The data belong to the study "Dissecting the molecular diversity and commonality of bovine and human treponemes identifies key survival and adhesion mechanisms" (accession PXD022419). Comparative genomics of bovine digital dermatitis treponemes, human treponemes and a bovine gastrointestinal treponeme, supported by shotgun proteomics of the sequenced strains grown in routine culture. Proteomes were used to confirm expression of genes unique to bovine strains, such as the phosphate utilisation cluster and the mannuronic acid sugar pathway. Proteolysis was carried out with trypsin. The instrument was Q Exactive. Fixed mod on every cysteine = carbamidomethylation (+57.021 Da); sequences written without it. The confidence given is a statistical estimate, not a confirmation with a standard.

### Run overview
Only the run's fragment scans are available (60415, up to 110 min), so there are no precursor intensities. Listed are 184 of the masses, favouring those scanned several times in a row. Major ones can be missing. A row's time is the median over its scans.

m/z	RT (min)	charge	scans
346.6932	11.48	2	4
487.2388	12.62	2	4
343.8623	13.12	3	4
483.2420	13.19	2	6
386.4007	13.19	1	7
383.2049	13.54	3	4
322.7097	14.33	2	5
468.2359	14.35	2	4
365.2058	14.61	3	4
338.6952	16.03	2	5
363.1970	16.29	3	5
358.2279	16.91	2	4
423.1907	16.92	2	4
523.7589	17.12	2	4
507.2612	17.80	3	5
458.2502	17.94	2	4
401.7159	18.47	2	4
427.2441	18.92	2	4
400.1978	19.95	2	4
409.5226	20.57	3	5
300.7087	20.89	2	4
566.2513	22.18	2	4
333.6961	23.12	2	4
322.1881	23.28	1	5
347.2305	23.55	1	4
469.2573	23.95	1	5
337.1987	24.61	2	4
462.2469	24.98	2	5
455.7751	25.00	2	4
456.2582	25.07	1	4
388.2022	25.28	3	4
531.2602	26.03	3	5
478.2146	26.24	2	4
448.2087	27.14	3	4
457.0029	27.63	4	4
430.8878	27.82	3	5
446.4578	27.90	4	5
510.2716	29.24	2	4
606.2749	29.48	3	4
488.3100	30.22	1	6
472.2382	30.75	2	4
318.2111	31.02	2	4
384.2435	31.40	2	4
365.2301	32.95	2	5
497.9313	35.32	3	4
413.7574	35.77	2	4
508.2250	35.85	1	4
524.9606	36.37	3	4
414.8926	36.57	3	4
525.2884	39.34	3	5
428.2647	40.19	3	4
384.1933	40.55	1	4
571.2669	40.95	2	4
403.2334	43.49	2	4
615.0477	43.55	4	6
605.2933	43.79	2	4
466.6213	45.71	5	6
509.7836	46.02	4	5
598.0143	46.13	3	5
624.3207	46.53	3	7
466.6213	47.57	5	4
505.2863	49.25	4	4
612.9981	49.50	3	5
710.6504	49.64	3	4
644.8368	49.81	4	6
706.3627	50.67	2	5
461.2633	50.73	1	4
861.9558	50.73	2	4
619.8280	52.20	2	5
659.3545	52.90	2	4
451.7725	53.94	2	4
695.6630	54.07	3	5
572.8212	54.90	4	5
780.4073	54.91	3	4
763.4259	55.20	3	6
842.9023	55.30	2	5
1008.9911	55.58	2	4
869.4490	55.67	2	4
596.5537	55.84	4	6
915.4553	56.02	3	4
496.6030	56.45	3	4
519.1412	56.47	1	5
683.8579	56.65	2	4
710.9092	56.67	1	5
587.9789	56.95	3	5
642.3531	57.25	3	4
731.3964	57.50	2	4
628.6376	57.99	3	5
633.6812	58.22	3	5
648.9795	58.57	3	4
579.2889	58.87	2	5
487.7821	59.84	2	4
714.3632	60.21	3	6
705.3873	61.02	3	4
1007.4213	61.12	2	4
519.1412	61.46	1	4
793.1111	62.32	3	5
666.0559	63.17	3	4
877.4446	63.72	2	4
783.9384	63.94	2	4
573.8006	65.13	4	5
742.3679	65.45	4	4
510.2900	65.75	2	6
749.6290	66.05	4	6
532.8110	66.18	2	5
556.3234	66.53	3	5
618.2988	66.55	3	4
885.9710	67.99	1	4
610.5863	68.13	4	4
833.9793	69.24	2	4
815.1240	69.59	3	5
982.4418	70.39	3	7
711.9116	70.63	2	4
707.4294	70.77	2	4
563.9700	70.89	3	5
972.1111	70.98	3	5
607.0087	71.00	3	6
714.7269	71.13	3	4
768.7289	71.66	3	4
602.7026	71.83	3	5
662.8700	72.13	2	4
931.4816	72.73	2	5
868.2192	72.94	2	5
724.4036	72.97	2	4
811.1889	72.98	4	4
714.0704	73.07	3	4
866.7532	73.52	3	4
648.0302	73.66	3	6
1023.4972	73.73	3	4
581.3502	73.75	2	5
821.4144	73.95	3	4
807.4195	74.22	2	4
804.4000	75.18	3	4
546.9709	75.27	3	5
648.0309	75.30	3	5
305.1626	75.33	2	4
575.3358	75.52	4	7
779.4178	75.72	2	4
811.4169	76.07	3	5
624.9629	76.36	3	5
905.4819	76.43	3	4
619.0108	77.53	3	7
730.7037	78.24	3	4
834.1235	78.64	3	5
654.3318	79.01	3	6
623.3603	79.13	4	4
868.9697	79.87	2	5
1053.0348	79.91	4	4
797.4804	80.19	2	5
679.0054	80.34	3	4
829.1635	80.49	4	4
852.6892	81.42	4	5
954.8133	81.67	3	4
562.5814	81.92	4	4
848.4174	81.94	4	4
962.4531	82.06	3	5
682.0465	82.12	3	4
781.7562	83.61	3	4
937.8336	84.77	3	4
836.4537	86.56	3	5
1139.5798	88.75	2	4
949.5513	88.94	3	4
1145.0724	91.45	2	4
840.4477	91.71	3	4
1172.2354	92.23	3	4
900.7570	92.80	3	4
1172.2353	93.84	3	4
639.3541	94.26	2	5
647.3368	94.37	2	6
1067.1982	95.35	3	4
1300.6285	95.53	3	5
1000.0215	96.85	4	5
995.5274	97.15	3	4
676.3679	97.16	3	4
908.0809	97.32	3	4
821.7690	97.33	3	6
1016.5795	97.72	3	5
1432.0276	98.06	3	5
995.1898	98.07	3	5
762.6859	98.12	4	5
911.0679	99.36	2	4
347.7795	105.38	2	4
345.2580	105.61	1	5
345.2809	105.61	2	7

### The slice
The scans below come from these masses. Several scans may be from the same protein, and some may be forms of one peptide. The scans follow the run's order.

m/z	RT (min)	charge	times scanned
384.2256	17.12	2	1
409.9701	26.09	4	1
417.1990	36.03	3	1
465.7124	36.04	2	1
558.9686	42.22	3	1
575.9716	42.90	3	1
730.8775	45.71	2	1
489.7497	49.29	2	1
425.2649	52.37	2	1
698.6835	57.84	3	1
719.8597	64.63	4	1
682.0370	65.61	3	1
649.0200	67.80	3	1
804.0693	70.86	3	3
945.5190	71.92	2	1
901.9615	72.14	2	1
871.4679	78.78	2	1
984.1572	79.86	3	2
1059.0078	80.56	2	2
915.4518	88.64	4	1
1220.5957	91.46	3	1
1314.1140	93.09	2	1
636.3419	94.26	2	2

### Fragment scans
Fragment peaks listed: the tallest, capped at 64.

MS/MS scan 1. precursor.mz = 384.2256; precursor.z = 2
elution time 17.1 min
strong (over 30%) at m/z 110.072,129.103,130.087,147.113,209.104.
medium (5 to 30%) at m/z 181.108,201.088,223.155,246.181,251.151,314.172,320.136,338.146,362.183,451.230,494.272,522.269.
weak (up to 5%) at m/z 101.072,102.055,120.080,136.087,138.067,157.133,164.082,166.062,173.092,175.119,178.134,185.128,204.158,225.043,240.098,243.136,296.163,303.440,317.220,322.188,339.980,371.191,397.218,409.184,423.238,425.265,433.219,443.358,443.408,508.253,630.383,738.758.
Peak labels: 147.113 (y1 +K) | 246.181 (y2 +V) | 317.220 (y3 +A) | 630.383 (y6 +AEL) | 209.104 (b2 +HA) | 338.146 (b3 +E) | 451.230 (b4 +L) | 522.269 (b5 +A) | 129.103 (y1-H2O) | 130.087 (y1-NH3) | 320.136 (b3-H2O) | 433.219 (b4-H2O) | 181.108 (a2) | 423.238 (a4) | 494.272 (a5) | 157.133 (internal LA-CO) | 173.092 (internal AE-CO) | 185.128 (internal LA) | 201.088 (internal AE) | 243.136 (internal EL) | 296.163 (internal AEL-H2O) | 314.172 (internal AEL) | 102.055 (immonium E) | 110.072 (immonium H)
Rank 1: HAELAVK
Est. probability: 99%
Source protein: Alpha-1,4 glucan phosphorylase (glgP, A0A0B7H314, Treponema phagedenis)

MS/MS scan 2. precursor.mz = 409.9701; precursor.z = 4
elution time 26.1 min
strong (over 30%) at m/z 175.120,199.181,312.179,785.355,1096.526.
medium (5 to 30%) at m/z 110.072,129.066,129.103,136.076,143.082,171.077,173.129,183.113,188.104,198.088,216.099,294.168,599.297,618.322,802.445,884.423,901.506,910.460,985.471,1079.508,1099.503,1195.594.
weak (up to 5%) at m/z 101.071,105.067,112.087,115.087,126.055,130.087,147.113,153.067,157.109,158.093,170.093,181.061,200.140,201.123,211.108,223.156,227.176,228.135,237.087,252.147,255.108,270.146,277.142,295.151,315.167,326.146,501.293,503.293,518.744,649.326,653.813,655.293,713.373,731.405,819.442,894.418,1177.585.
Peak labels: 175.120 (y1 +R) | 312.179 (y2 +H) | 655.293 (y5 +NND) | 910.460 (y7 +RV) | 1096.526 (y9 +AD) | 1195.594 (y10 +V) | 227.176 (b2 +LI) | 157.109 (y1-H2O) | 158.093 (y1-NH3) | 294.168 (y2-H2O) | 295.151 (y2-NH3) | 1079.508 (y9-NH3) | 1177.585 (y10-H2O) | 199.181 (a2) | 188.104 (internal NT-CO) | 198.088 (internal NT-H2O) | 200.140 (internal IN-CO) | 216.099 (internal NT) | 228.135 (internal IN) | 315.167 (internal NTV) | 110.072 (immonium H) | 112.087 (immonium R-NH3)
Rank 1: LINTVADRVNNDHR
Est. probability: 99%
Source protein: Alpha-1,4 glucan phosphorylase (glgP, A0A0B7H314, Treponema phagedenis)
Probable co-eluting peptide: ISQVALDEARK, 3+, precursor 410.57. Ions: 147.113 (y1) | 201.123 (b2) | 503.293 (y4) | 618.322 (y5) | 731.405 (y6) | 802.445 (y7) | 901.506 (y8)

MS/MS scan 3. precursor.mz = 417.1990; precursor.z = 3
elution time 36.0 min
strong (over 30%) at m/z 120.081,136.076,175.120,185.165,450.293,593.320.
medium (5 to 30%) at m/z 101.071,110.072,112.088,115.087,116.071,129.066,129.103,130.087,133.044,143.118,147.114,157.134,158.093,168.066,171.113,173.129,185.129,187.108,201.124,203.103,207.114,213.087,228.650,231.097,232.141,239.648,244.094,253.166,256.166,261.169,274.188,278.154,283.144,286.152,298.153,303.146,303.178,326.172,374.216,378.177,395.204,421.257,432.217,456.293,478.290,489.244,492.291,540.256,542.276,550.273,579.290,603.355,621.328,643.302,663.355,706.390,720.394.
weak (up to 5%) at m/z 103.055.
Peak labels: 175.120 (y1 +R) | 303.178 (y2 +Q) | 432.217 (y3 +E) | 579.290 (y4 +F) | 540.256 (b4) | 158.093 (y1-NH3) | 286.152 (y2-NH3) | 303.146 (b2-NH3) | 101.071 (immonium Q) | 112.088 (immonium R-NH3) | 120.081 (immonium F) | 136.076 (immonium Y)
Rank 1: YRYGMFEQR
Est. probability: 99%
Source protein: Alpha-1,4 glucan phosphorylase (glgP, A0A0B7H314, Treponema phagedenis)
Probable co-eluting peptide: LRAHDLFYGR, 3+, precursor 416.56. Ions: 232.141 (y2) | 395.204 (y3) | 478.290 (b4) | 542.276 (y4) | 593.320 (b5)

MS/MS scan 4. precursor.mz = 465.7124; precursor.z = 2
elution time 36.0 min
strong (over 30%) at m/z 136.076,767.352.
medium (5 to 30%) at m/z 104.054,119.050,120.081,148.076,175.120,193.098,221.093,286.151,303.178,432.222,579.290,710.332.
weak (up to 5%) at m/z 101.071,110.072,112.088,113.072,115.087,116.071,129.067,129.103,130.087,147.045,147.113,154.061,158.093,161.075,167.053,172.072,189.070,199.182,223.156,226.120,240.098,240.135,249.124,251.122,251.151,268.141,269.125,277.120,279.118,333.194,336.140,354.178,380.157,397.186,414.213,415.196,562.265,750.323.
Relative to scan 3, this peptide measures about 319.16 Da lighter. The peaks in common include that scan's y1, y2, y3 and y4. Shifted by that mass: scan 3's b4 to 221.093 (b2 here).
Peak labels: 175.120 (y1 +R) | 303.178 (y2 +Q) | 432.222 (y3 +E) | 579.290 (y4 +F) | 710.332 (y5 +M) | 767.352 (y6 +G) | 221.093 (b2 +YG) | 158.093 (y1-NH3) | 286.151 (y2-NH3) | 414.213 (y3-H2O) | 415.196 (y3-NH3) | 562.265 (y4-NH3) | 750.323 (y6-NH3) | 193.098 (a2) | 161.075 (internal GM-CO) | 189.070 (internal GM) | 249.124 (internal FE-CO) | 251.122 (internal MF-CO) | 277.120 (internal FE) | 279.118 (internal MF) | 336.140 (internal GMF) | 101.071 (immonium Q) | 104.054 (immonium M) | 112.088 (immonium R-NH3) | 120.081 (immonium F) | 136.076 (immonium Y)
Rank 1: YGMFEQR
Est. probability: 99%
Source protein: Alpha-1,4 glucan phosphorylase (glgP, A0A0B7H314, Treponema phagedenis)

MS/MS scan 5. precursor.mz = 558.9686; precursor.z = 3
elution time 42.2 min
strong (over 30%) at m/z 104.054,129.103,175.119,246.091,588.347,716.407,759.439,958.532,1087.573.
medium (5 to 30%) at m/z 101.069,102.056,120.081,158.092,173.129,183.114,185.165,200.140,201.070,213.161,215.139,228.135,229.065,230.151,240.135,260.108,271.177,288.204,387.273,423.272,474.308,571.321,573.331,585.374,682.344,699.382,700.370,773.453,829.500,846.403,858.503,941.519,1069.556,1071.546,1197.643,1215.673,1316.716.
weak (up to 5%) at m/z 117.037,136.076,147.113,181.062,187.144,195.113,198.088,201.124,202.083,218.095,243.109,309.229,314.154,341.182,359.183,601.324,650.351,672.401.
Peak labels: 175.119 (y1 +R) | 288.204 (y2 +I) | 387.273 (y3 +V) | 474.308 (y4 +S) | 588.347 (y5 +N) | 716.407 (y6 +Q) | 958.532 (y8 +EL) | 1087.573 (y9 +E) | 1215.673 (y10 +K) | 1316.716 (y11 +T) | 246.091 (b2 +MN) | 359.183 (b6 2+) | 846.403 (b7 +E) | 158.092 (y1-NH3) | 271.177 (y2-NH3) | 571.321 (y5-NH3) | 699.382 (y6-NH3) | 1069.556 (y9-H2O) | 650.351 (y11-NH3 2+) | 229.065 (b2-NH3) | 218.095 (a2) | 185.165 (internal VI-CO) | 187.144 (internal LT-CO) | 200.140 (internal NL-CO) | 202.083 (internal NS) | 213.161 (internal VI) | 215.139 (internal LT) | 228.135 (internal NL) | 230.151 (internal TK) | 243.109 (internal QN) | 102.056 (immonium E) | 104.054 (immonium M)
Rank 1: MNLTKEELQNSVIR
Est. probability: 99%
Source protein: Alpha-1,4 glucan phosphorylase (glgP, A0A0B7H314, Treponema phagedenis)

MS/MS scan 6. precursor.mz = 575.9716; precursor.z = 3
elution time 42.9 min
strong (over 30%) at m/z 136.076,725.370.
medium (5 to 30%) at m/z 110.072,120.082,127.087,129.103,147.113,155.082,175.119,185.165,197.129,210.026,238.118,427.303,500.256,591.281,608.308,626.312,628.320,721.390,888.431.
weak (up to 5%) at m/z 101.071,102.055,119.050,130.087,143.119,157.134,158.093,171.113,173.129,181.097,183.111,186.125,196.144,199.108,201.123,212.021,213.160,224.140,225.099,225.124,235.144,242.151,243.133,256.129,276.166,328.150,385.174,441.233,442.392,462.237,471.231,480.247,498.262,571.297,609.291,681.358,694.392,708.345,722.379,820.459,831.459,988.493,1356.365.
Peak labels: 175.119 (y1 +R) | 276.166 (y2 +T) | 500.256 (y4 +SH) | 571.297 (y5 +A) | 628.320 (y6 +G) | 725.370 (y7 +P) | 888.431 (y8 +Y) | 242.151 (b2 +QL) | 626.312 (b6) | 158.093 (y1-NH3) | 708.345 (y7-NH3) | 224.140 (b2-H2O) | 225.124 (b2-NH3) | 480.247 (b5-NH3) | 608.308 (b6-H2O) | 609.291 (b6-NH3) | 721.390 (b7-H2O) | 722.379 (b7-NH3) | 820.459 (b8-H2O) | 101.071 (a1) | 127.087 (internal GP-CO) | 143.119 (internal LG-CO) | 155.082 (internal GP) | 171.113 (internal LG) | 181.097 (internal PT-H2O) | 185.165 (internal LV-CO) | 199.108 (internal PT) | 213.160 (internal LV) | 225.099 (internal SH) | 238.118 (internal GPT-H2O) | 243.133 (internal EL) | 256.129 (internal GPT) | 328.150 (internal PTE) | 385.174 (internal GPTE) | 441.233 (internal PTEL) | 102.055 (immonium E) | 110.072 (immonium H) | 136.076 (immonium Y)
Rank 1: QLGPTELVYPGASHTR
Est. probability: 99%
Source protein: HD domain-containing protein (FUT82_15730, A0A0B7H226, Treponema phagedenis)

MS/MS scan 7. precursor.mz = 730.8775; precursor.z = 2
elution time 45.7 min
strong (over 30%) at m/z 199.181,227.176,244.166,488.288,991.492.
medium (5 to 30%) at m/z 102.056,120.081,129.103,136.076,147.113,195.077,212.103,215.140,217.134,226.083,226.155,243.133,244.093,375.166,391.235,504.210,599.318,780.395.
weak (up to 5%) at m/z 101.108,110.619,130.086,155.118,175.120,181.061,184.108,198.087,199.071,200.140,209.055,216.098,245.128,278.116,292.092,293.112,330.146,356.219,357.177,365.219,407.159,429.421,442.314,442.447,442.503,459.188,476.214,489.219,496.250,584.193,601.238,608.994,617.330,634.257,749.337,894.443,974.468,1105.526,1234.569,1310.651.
Peak labels: 147.113 (y1 +K) | 244.166 (y2 +P) | 391.235 (y3 +F) | 488.288 (y4 +P) | 617.330 (y5 +E) | 780.395 (y6 +Y) | 894.443 (y7 +N) | 991.492 (y8 +P) | 496.250 (y8 2+) | 1105.526 (y9 +N) | 1234.569 (y10 +E) | 227.176 (b2 +II) | 356.219 (b3 +E) | 129.103 (y1-H2O) | 130.086 (y1-NH3) | 226.155 (y2-H2O) | 599.318 (y5-H2O) | 974.468 (y8-NH3) | 199.181 (a2) | 184.108 (internal NP-CO) | 212.103 (internal NP) | 215.140 (internal IE-CO) | 216.098 (internal EN-CO) | 217.134 (internal PF-CO) | 226.083 (internal EN-H2O) | 243.133 (internal IE) | 244.093 (internal EN) | 245.128 (internal PF) | 278.116 (internal NY) | 293.112 (internal YE) | 357.177 (internal IEN) | 375.166 (internal PNY) | 407.159 (internal NYE) | 504.210 (internal PNYE) | 101.108 (immonium K) | 102.056 (immonium E) | 120.081 (immonium F) | 136.076 (immonium Y)
Rank 1: IIENPNYEPFPK
Est. probability: 99%
Source protein: Alpha-1,4 glucan phosphorylase (glgP, A0A0B7H314, Treponema phagedenis)

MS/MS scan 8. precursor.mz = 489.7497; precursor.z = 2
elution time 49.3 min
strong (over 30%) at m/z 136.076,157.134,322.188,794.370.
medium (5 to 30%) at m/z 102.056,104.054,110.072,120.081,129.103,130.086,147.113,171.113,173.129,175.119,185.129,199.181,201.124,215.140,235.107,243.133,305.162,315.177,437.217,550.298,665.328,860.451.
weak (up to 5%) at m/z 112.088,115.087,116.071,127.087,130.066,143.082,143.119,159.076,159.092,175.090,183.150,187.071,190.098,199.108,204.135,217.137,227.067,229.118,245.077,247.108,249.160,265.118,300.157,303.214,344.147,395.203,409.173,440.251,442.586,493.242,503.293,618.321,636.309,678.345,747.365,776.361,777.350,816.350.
Peak labels: 175.119 (y1 +R) | 322.188 (y2 +F) | 437.217 (y3 +D) | 550.298 (y4 +L) | 665.328 (y5 +D) | 794.370 (y6 +E) | 185.129 (b2 +AL) | 305.162 (y2-NH3) | 776.361 (y6-H2O) | 777.350 (y6-NH3) | 157.134 (a2) | 201.124 (internal DL-CO) | 215.140 (internal LE-CO) | 227.067 (internal ED-H2O) | 229.118 (internal DL) | 243.133 (internal LE) | 245.077 (internal ED) | 344.147 (internal DLD) | 102.056 (immonium E) | 112.088 (immonium R-NH3) | 120.081 (immonium F)
Rank 1: ALEDLDFR
Est. probability: 99%
Source protein: HD domain-containing protein (FUT82_15730, A0A0B7H226, Treponema phagedenis)
Probable co-eluting peptide: EYLAMLEDAEKR, 3+, precursor 489.91. Ions: 303.214 (y2) | 503.293 (y4) | 618.321 (y5) | 747.365 (y6) | 860.451 (y7)

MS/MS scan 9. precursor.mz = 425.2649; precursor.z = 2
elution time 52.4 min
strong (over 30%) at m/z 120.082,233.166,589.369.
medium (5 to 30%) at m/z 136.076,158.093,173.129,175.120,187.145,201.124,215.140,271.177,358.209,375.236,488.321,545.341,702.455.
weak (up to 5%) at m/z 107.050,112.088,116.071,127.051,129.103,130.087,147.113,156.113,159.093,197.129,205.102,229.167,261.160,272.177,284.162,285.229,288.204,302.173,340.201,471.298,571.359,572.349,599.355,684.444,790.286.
Peak labels: 175.120 (y1 +R) | 288.204 (y2 +L) | 375.236 (y3 +S) | 488.321 (y4 +L) | 589.369 (y5 +T) | 702.455 (y6 +I) | 261.160 (b2 +FI) | 158.093 (y1-NH3) | 271.177 (y2-NH3) | 358.209 (y3-NH3) | 471.298 (y4-NH3) | 571.359 (y5-H2O) | 684.444 (y6-H2O) | 233.166 (a2) | 173.129 (internal LS-CO) | 187.145 (internal IT-CO) | 197.129 (internal IT-H2O) | 201.124 (internal LS) | 215.140 (internal IT) | 284.162 (internal TLS-H2O) | 302.173 (internal TLS) | 112.088 (immonium R-NH3) | 120.082 (immonium F)
Rank 1: FITLSLR
Est. probability: 90%
Alternatives: IFKVTNK - 5%
More than one peptide fits the precursor and some of the fragments.
Source protein: pyridoxal kinase (pdxK, A0A0B7GWD6, Treponema phagedenis)

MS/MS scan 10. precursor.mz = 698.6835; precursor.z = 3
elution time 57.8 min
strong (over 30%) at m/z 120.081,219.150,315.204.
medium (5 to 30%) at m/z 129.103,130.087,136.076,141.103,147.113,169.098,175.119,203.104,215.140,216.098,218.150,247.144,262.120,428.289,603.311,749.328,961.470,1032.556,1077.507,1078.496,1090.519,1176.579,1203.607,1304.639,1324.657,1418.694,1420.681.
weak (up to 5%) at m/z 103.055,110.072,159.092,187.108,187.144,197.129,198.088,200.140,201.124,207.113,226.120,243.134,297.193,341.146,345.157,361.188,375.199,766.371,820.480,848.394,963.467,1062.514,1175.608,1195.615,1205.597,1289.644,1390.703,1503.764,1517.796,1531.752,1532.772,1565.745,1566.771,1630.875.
Peak labels: 175.119 (y1 +R) | 820.480 (y6) | 1032.556 (y8 +PD) | 1195.615 (y9 +Y) | 1324.657 (y10 +E) | 243.134 (b2 +IE) | 215.140 (a2) | 120.081 (immonium F) | 136.076 (immonium Y) | 159.092 (immonium W)
Rank 1: IENGEQVEYPDKWLAFR
Est. probability: 90%
Source protein: Alpha-1,4 glucan phosphorylase (glgP, A0A0B7H314, Treponema phagedenis)
Probable co-eluting peptide: VFNTLSFERNDVIEIPAK, 3+, precursor 698.04. Ions: 147.113 (y1) | 218.150 (y2) | 247.144 (b2) | 315.204 (y3) | 361.188 (b3) | 1517.796 (y13) | 1630.875 (y14)

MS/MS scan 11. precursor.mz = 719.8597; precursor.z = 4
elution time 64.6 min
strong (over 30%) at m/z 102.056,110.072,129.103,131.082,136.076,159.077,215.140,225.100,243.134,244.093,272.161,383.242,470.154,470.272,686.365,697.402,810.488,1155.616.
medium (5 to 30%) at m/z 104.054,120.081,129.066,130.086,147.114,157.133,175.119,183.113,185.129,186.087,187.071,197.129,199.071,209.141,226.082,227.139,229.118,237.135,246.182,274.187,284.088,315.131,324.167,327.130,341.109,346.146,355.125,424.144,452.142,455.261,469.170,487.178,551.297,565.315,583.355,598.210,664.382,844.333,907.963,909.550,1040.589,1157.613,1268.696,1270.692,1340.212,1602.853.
Relative to scan 10, this peptide measures about 782.38 Da heavier. Shared peaks include scan 10's b2 and y1. Moved by the same mass: that scan's y6 to 1602.853 (y12 here).
Peak labels: 175.119 (y1 +R) | 274.187 (y2 +V) | 686.365 (y5 +PWE) | 1602.853 (y12) | 907.963 (y14 2+ +PD) | 243.134 (b2 +IE) | 215.140 (a2) | 102.056 (immonium E) | 120.081 (immonium F) | 136.076 (immonium Y)
Rank 1: IENGEQVEYPDKWLAFRDPWEVR
Est. probability: 90%
Source protein: Alpha-1,4 glucan phosphorylase (glgP, A0A0B7H314, Treponema phagedenis)
Probable co-eluting peptide: SALEDGANEIDMVINISHVK, 3+, precursor 719.03. Ions: 147.114 (y1) | 159.077 (b2) | 246.182 (y2) | 272.161 (b3) | 383.242 (y3) | 470.272 (y4) | 583.355 (y5) | 697.402 (y6) | 810.488 (y7) | 909.550 (y8) | 1040.589 (y9) | 1155.616 (y10) | 1268.696 (y11)

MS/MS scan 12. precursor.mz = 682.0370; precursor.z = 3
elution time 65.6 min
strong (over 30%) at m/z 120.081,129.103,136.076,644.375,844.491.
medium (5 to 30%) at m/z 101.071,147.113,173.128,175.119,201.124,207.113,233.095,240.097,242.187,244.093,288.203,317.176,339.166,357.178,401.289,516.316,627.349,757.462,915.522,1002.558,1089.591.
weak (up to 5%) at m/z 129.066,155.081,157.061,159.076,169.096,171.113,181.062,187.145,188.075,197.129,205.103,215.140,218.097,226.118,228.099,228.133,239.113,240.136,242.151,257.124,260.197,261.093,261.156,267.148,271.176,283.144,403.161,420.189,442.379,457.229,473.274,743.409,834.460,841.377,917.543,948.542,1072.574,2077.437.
Peak labels: 175.119 (y1 +R) | 288.203 (y2 +L) | 401.289 (y3 +I) | 516.316 (y4 +D) | 644.375 (y5 +Q) | 757.462 (y6 +L) | 844.491 (y7 +S) | 915.522 (y8 +A) | 1002.558 (y9 +S) | 1089.591 (y10 +S) | 242.187 (b2 +LK) | 271.176 (y2-NH3) | 627.349 (y5-NH3) | 1072.574 (y10-NH3) | 159.076 (internal SA) | 173.128 (internal SL-CO) | 201.124 (internal SL) | 242.151 (internal LQ) | 244.093 (internal QD) | 257.124 (internal QQ) | 357.178 (internal LQD) | 420.189 (internal QQY) | 101.071 (immonium Q) | 120.081 (immonium F) | 136.076 (immonium Y)
Rank 1: LKQQYFFSSASLQDILR
Est. probability: 99%
Source protein: Alpha-1,4 glucan phosphorylase (glgP, A0A0B7H314, Treponema phagedenis)

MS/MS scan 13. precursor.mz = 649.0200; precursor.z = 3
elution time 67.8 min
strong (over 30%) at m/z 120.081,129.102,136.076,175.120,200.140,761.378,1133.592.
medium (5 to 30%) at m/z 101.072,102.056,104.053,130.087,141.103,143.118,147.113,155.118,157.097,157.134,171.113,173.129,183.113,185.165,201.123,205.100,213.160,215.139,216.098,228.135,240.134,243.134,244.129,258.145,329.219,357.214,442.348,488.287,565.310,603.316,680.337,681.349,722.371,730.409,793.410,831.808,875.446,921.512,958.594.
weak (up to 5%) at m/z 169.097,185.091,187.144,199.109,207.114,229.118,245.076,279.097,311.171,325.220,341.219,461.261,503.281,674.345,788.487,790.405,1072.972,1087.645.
Peak labels: 175.120 (y1 +R) | 565.310 (y4 +YLN) | 680.337 (y5 +D) | 793.410 (y6 +L) | 921.512 (y7 +K) | 461.261 (y7 2+) | 1133.592 (y9 +PD) | 681.349 (y11 2+ +LD) | 228.135 (b2 +NL) | 341.219 (b3 +L) | 722.371 (y12-NH3 2+) | 200.140 (a2) | 129.102 (internal GV-CO) | 157.097 (internal GV) | 173.129 (internal LS-CO) | 183.113 (internal LS-H2O) | 185.165 (internal VL-CO) | 201.123 (internal LS) | 213.160 (internal VL) | 229.118 (internal LD) | 240.134 (internal LSG-H2O) | 244.129 (internal DK) | 258.145 (internal LSG) | 279.097 (internal DY) | 357.214 (internal DKL) | 136.076 (immonium Y)
Rank 1: NLLSGVLDPDKLDYLNR
Est. probability: 99%
Source protein: HD domain-containing protein (FUT82_15730, A0A0B7H226, Treponema phagedenis)

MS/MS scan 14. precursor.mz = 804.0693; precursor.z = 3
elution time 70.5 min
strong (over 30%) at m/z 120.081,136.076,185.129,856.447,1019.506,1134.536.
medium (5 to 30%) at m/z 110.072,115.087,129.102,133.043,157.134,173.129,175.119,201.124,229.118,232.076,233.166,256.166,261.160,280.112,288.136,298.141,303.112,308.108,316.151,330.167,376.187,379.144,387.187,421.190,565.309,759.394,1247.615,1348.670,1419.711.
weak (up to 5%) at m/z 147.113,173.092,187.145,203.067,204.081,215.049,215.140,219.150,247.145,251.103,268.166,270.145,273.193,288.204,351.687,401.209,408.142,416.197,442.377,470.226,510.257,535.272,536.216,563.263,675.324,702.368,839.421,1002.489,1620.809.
Peak labels: 175.119 (y1 +R) | 288.204 (y2 +I) | 565.309 (y5 +GYG) | 702.368 (y6 +H) | 351.687 (y6 2+) | 759.394 (y7 +G) | 856.447 (y8 +P) | 1019.506 (y9 +Y) | 510.257 (y9 2+) | 1134.536 (y10 +D) | 1247.615 (y11 +L) | 1348.670 (y12 +T) | 1419.711 (y13 +A) | 185.129 (b2 +LA) | 256.166 (b3 +A) | 416.197 (b4 +C) | 563.263 (b5 +F) | 839.421 (y8-NH3) | 1002.489 (y9-NH3) | 157.134 (a2) | 535.272 (a5) | 173.092 (internal AT) | 173.129 (internal SL-CO) | 187.145 (internal TL-CO) | 201.124 (internal SL) | 203.067 (internal DS) | 204.081 (internal AC-CO) | 215.140 (internal TL) | 229.118 (internal LD) | 232.076 (internal AC) | 233.166 (internal FL-CO) | 261.160 (internal FL) | 280.112 (internal CF-CO) | 298.141 (internal LDS-H2O) | 303.112 (internal AAC) | 308.108 (internal CF) | 316.151 (internal LDS) | 330.167 (internal TLD) | 376.187 (internal FLD) | 379.144 (internal ACF) | 387.187 (internal DSLA) | 421.190 (internal CFL) | 536.216 (internal CFLD) | 110.072 (immonium H) | 120.081 (immonium F) | 133.043 (immonium C(cam)) | 136.076 (immonium Y)
Rank 1: LAACFLDSLATLDYPGHGYGIR
Est. probability: 99%
Source protein: Alpha-1,4 glucan phosphorylase (glgP, A0A0B7H314, Treponema phagedenis)

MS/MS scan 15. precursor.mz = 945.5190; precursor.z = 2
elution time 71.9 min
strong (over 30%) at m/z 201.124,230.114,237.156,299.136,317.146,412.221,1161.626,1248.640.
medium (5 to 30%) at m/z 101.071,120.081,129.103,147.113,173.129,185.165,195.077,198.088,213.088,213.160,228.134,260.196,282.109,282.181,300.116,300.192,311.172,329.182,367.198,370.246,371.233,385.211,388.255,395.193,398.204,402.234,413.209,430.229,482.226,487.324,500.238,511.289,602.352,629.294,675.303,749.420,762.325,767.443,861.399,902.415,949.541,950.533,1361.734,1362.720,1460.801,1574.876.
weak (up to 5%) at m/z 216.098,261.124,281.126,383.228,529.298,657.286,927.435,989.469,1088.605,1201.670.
Peak labels: 147.113 (y1 +K) | 260.196 (y2 +I) | 388.255 (y3 +Q) | 487.324 (y4 +V) | 602.352 (y5 +D) | 749.420 (y6 +F) | 949.541 (y8 +SI) | 1161.626 (y10 +PD) | 1248.640 (y11 +S) | 1361.734 (y12 +I) | 1460.801 (y13 +V) | 230.114 (b2 +TQ) | 317.146 (b3 +S) | 430.229 (b4 +I) | 529.298 (b5 +V) | 129.103 (y1-H2O) | 370.246 (y3-H2O) | 371.233 (y3-NH3) | 213.088 (b2-NH3) | 299.136 (b3-H2O) | 300.116 (b3-NH3) | 412.221 (b4-H2O) | 413.209 (b4-NH3) | 511.289 (b5-H2O) | 402.234 (a4) | 173.129 (internal SI-CO) | 185.165 (internal IV-CO) | 198.088 (internal QS-H2O) | 201.124 (internal SI) | 213.160 (internal IV) | 216.098 (internal QS) | 228.134 (internal VQ) | 282.181 (internal SIV-H2O) | 300.192 (internal SIV) | 311.172 (internal QSI-H2O) | 329.182 (internal QSI) | 675.303 (internal PDSIFD) | 101.071 (immonium Q) | 120.081 (immonium F)
Rank 1: TQSIVISPDSIFDVQIK
Est. probability: 99%
Source protein: Alpha-1,4 glucan phosphorylase (glgP, A0A0B7H314, Treponema phagedenis)

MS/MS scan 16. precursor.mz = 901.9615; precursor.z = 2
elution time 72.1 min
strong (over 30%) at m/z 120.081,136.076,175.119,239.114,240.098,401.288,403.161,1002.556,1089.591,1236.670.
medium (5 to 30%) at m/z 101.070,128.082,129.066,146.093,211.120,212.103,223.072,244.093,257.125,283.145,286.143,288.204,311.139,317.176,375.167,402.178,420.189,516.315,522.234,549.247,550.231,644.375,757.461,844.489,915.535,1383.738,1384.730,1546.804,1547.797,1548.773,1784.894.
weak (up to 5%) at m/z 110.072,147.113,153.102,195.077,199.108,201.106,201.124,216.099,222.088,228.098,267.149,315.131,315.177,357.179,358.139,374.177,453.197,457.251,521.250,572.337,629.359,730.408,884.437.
Compared with scan 12, the neutral mass is about 241.18 Da lighter. Recurring here: that scan's y3, y4, y5, y6, y7, y8, y9 and y10.
Peak labels: 175.119 (y1 +R) | 288.204 (y2 +L) | 401.288 (y3 +I) | 516.315 (y4 +D) | 644.375 (y5 +Q) | 757.461 (y6 +L) | 844.489 (y7 +S) | 915.535 (y8 +A) | 1002.556 (y9 +S) | 1089.591 (y10 +S) | 1236.670 (y11 +F) | 1383.738 (y12 +F) | 1546.804 (y13 +Y) | 257.125 (b2 +QQ) | 420.189 (b3 +Y) | 239.114 (b2-H2O) | 240.098 (b2-NH3) | 402.178 (b3-H2O) | 403.161 (b3-NH3) | 549.247 (b4-H2O) | 550.231 (b4-NH3) | 101.070 (a1) | 201.124 (internal SL) | 216.099 (internal QD-CO) | 244.093 (internal QD) | 283.145 (internal YF-CO) | 311.139 (internal YF) | 357.179 (internal LQD) | 120.081 (immonium F) | 136.076 (immonium Y) | 1384.730 (y12 13C) | 1547.797 (y13 13C)
Rank 1: QQYFFSSASLQDILR
Est. probability: 99%
Source protein: Alpha-1,4 glucan phosphorylase (glgP, A0A0B7H314, Treponema phagedenis)

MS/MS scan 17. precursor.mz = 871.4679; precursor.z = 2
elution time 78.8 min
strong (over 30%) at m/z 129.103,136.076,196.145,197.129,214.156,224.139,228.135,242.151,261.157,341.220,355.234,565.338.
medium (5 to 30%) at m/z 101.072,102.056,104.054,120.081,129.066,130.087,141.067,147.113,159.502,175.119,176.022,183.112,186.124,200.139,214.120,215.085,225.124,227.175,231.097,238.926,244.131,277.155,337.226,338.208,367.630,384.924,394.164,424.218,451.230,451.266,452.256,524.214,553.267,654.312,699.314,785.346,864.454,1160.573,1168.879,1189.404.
Peak labels: 147.113 (y1 +K) | 261.157 (y2 +N) | 424.218 (y3 +Y) | 553.267 (y4 +E) | 654.312 (y5 +T) | 785.346 (y6 +M) | 1160.573 (y9 +LYV) | 242.151 (b2 +QL) | 355.234 (b3 +L) | 129.103 (y1-H2O) | 130.087 (y1-NH3) | 244.131 (y2-NH3) | 224.139 (b2-H2O) | 225.124 (b2-NH3) | 337.226 (b3-H2O) | 338.208 (b3-NH3) | 451.266 (b4-H2O) | 452.256 (b4-NH3) | 565.338 (b5-NH3) | 101.072 (a1) | 214.156 (a2) | 200.139 (internal LN-CO) | 227.175 (internal LL) | 228.135 (internal LN) | 231.097 (internal TE) | 277.155 (internal LY) | 341.220 (internal LLN) | 394.164 (internal TEY) | 102.056 (immonium E) | 104.054 (immonium M) | 136.076 (immonium Y)
Rank 1: QLLNILYVMTEYNK
Est. probability: 99%
Source protein: Alpha-1,4 glucan phosphorylase (glgP, A0A0B7H314, Treponema phagedenis)

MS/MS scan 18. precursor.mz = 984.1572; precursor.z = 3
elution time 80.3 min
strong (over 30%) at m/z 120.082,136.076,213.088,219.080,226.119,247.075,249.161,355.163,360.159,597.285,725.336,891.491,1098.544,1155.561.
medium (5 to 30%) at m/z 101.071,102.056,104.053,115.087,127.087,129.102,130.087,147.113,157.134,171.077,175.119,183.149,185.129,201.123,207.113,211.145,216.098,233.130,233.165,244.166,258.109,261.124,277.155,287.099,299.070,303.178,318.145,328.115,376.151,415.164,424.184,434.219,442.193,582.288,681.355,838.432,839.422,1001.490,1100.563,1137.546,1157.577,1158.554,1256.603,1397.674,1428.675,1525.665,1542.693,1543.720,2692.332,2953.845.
Peak labels: 147.113 (y1 +K) | 582.288 (y5) | 681.355 (y6 +V) | 891.491 (y8 +PI) | 1137.546 (y10 +DM) | 1397.674 (y12 +PY) | 277.155 (b2 +LY) | 129.102 (y1-H2O) | 130.087 (y1-NH3) | 249.161 (a2) | 102.056 (immonium E) | 104.053 (immonium M) | 136.076 (immonium Y)
Rank 1: LYYSLEGAEEIIATPYDMPIVGYNTK
Est. probability: 90%
Source protein: Alpha-1,4 glucan phosphorylase (glgP, A0A0B7H314, Treponema phagedenis)

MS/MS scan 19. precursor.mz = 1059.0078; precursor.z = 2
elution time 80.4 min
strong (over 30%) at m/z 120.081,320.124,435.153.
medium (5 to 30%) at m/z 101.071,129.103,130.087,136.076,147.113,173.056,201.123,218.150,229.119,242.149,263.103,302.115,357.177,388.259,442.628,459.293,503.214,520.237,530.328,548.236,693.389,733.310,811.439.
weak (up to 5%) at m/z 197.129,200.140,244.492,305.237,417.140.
Peak labels: 147.113 (y1 +K) | 218.150 (y2 +A) | 388.259 (y4 +AV) | 459.293 (y5 +A) | 530.328 (y6 +A) | 693.389 (y7 +Y) | 173.056 (b2 +DG) | 320.124 (b3 +F) | 435.153 (b4 +D) | 548.236 (b5 +L) | 129.103 (y1-H2O) | 130.087 (y1-NH3) | 200.140 (y2-H2O) | 201.123 (y2-NH3) | 302.115 (b3-H2O) | 417.140 (b4-H2O) | 520.237 (a5) | 229.119 (internal DL) | 242.149 (internal LQ) | 263.103 (internal FD) | 357.177 (internal DLQ) | 101.071 (immonium Q) | 120.081 (immonium F) | 136.076 (immonium Y)
Rank 1: DGFDLQLFNNMEYAAAVAK
Est. probability: 99%
Source protein: Alpha-1,4 glucan phosphorylase (glgP, A0A0B7H314, Treponema phagedenis)

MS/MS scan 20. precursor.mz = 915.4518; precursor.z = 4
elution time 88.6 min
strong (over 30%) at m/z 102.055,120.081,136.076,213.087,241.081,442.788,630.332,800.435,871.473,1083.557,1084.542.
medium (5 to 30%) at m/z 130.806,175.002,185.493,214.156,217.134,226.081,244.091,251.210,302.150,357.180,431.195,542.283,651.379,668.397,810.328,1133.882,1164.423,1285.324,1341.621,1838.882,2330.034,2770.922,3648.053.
Peak labels: 630.332 (y7) | 800.435 (y9 +GL) | 871.473 (y10 +A) | 1083.557 (y12 +PD) | 542.283 (y12 2+) | 668.397 (b6) | 214.156 (a2) | 213.087 (internal PD) | 226.081 (internal NE-H2O) | 244.091 (internal NE) | 302.150 (internal PFG) | 431.195 (internal PFGE) | 102.055 (immonium E) | 120.081 (immonium F) | 136.076 (immonium Y)
Rank 1: QIVVDLLNELPFGEYTDIEEEEPDAGLGNGGLGR
Est. probability: 60%
Source protein: Alpha-1,4 glucan phosphorylase (glgP, A0A0B7H314, Treponema phagedenis), if the peptide is right

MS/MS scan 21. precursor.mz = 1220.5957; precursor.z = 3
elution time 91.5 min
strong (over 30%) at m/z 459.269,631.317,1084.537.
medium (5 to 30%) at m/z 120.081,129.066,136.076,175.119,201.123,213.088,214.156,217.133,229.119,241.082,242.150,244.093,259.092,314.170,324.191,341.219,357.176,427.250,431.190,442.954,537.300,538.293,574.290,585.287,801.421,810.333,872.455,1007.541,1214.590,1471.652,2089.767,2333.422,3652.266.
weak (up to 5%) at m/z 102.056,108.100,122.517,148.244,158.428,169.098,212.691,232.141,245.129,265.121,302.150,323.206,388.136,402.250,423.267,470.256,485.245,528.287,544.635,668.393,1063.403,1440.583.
Peak labels: 175.119 (y1 +R) | 232.141 (y2 +G) | 402.250 (y4 +GL) | 459.269 (y5 +G) | 574.290 (y6 +N[+0.9840]) | 631.317 (y7 +G) | 801.421 (y9 +GL) | 872.455 (y10 +A) | 1084.537 (y12 +PD) | 1471.652 (y15 +EEE) | 242.150 (b2 +QI) | 341.219 (b3 +V) | 668.393 (b6 +VDL) | 485.245 (y11-H2O 2+) | 323.206 (b3-H2O) | 324.191 (b3-NH3) | 537.300 (b5-H2O) | 538.293 (b5-NH3) | 1007.541 (b9-NH3) | 214.156 (a2) | 1214.590 (precursor-H2O 3+) | 129.066 (internal AG) | 201.123 (internal DL-CO) | 213.088 (internal PD) | 217.133 (internal PF-CO) | 229.119 (internal DL) | 241.082 (internal EE-H2O) | 244.093 (internal NE) | 245.129 (internal PF) | 259.092 (internal EE) | 265.121 (internal YT) | 302.150 (internal PFG) | 314.170 (internal VVD) | 357.176 (internal LNE) | 388.136 (internal EEE) | 431.190 (internal PFGE) | 102.056 (immonium E) | 120.081 (immonium F) | 136.076 (immonium Y)
Rank 1: QIVVDLLNELPFGEYTDIEEEEPDAGLGN[+0.9840]GGLGR
Est. probability: 90%
Source protein: Alpha-1,4 glucan phosphorylase (glgP, A0A0B7H314, Treponema phagedenis)

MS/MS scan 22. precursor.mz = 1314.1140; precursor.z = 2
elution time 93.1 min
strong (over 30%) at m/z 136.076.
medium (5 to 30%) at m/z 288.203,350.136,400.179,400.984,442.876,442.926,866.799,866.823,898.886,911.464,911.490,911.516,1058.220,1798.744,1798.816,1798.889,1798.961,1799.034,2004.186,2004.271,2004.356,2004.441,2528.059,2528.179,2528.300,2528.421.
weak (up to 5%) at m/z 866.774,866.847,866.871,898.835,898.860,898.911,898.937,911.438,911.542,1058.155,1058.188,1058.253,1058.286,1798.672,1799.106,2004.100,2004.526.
Peak labels: 288.203 (y2 +LR) | 911.490 (y7) | 1798.889 (y15) | 350.136 (b3 +DAY) | 136.076 (immonium Y)
Rank 1: DAYYCGVPYGVQDIDFIFSELR
Est. probability: 60%
Source protein: HD domain-containing protein (FUT82_15730, A0A0B7H226, Treponema phagedenis), if the peptide is right

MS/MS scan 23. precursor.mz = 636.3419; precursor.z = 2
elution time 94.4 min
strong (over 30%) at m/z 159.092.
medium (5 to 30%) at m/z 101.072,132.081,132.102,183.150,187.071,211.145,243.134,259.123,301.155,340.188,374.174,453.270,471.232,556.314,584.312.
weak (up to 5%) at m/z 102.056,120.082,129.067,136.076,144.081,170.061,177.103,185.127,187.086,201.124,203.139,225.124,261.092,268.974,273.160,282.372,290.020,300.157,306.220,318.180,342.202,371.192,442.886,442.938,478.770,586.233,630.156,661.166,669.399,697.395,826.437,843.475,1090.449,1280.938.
Peak labels: 132.102 (y1 +I) | 318.180 (y2 +W) | 211.145 (b2 +LP) | 453.270 (b4 +LE) | 584.312 (b5 +M) | 697.395 (b6 +L) | 826.437 (b7 +E) | 306.220 (b3-H2O) | 183.150 (a2) | 556.314 (a5) | 669.399 (a6) | 225.124 (internal LE-H2O) | 243.134 (internal LE) | 261.092 (internal EM) | 340.188 (internal PLE) | 371.192 (internal LEQ) | 374.174 (internal LEM) | 101.072 (immonium Q) | 102.056 (immonium E) | 159.092 (immonium W)
Rank 1: LPLEMLEQWI
Est. probability: 99%
Source protein: HD domain-containing protein (FUT82_15730, A0A0B7H226, Treponema phagedenis)

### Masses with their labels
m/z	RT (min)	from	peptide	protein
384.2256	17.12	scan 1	HAELAVK	glgP
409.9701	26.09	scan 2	LINTVADRVNNDHR	glgP
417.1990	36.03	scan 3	YRYGMFEQR	glgP
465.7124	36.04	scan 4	YGMFEQR	glgP
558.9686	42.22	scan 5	MNLTKEELQNSVIR	glgP
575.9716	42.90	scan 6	QLGPTELVYPGASHTR	HD domain-containing protein (A0A0B7H226)
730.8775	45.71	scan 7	IIENPNYEPFPK	glgP
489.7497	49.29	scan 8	ALEDLDFR	HD domain-containing protein (A0A0B7H226)
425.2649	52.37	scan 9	FITLSLR	pdxK
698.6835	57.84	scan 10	IENGEQVEYPDKWLAFR	glgP
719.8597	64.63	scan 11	IENGEQVEYPDKWLAFRDPWEVR	glgP
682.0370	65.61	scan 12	LKQQYFFSSASLQDILR	glgP
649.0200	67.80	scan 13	NLLSGVLDPDKLDYLNR	HD domain-containing protein (A0A0B7H226)
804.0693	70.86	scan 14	LAACFLDSLATLDYPGHGYGIR	glgP
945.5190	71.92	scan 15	TQSIVISPDSIFDVQIK	glgP
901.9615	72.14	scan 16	QQYFFSSASLQDILR	glgP
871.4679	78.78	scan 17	QLLNILYVMTEYNK	glgP
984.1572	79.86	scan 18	LYYSLEGAEEIIATPYDMPIVGYNTK	glgP
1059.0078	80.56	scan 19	DGFDLQLFNNMEYAAAVAK	glgP
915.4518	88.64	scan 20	QIVVDLLNELPFGEYTDIEEEEPDAGLGNGGLGR (uncertain)	glgP, if the peptide is right
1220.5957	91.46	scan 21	QIVVDLLNELPFGEYTDIEEEEPDAGLGN[+0.9840]GGLGR	glgP
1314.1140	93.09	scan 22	DAYYCGVPYGVQDIDFIFSELR (uncertain)	HD domain-containing protein (A0A0B7H226), if the peptide is right
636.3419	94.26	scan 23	LPLEMLEQWI	HD domain-containing protein (A0A0B7H226)

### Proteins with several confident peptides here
- Scans 1, 2, 3, 4, 5, 7, 10, 11, 12, 14, 15, 16, 17, 18, 19 and 21: 16 peptides of Alpha-1,4 glucan phosphorylase (glgP, A0A0B7H314, Treponema phagedenis). These scans cover residues 1-14, 87-181, 198-223, 237-255, 280-296, 529-545, 553-578 and 599-612 of its 817 residues. Scan 20 may belong here too.
- Scans 6, 8, 13 and 23: 4 peptides of HD domain-containing protein (FUT82_15730, A0A0B7H226, Treponema phagedenis). These scans cover residues 50-65, 172-188, 321-328 and 410-419 of its 419 residues. Scan 22 may belong here too.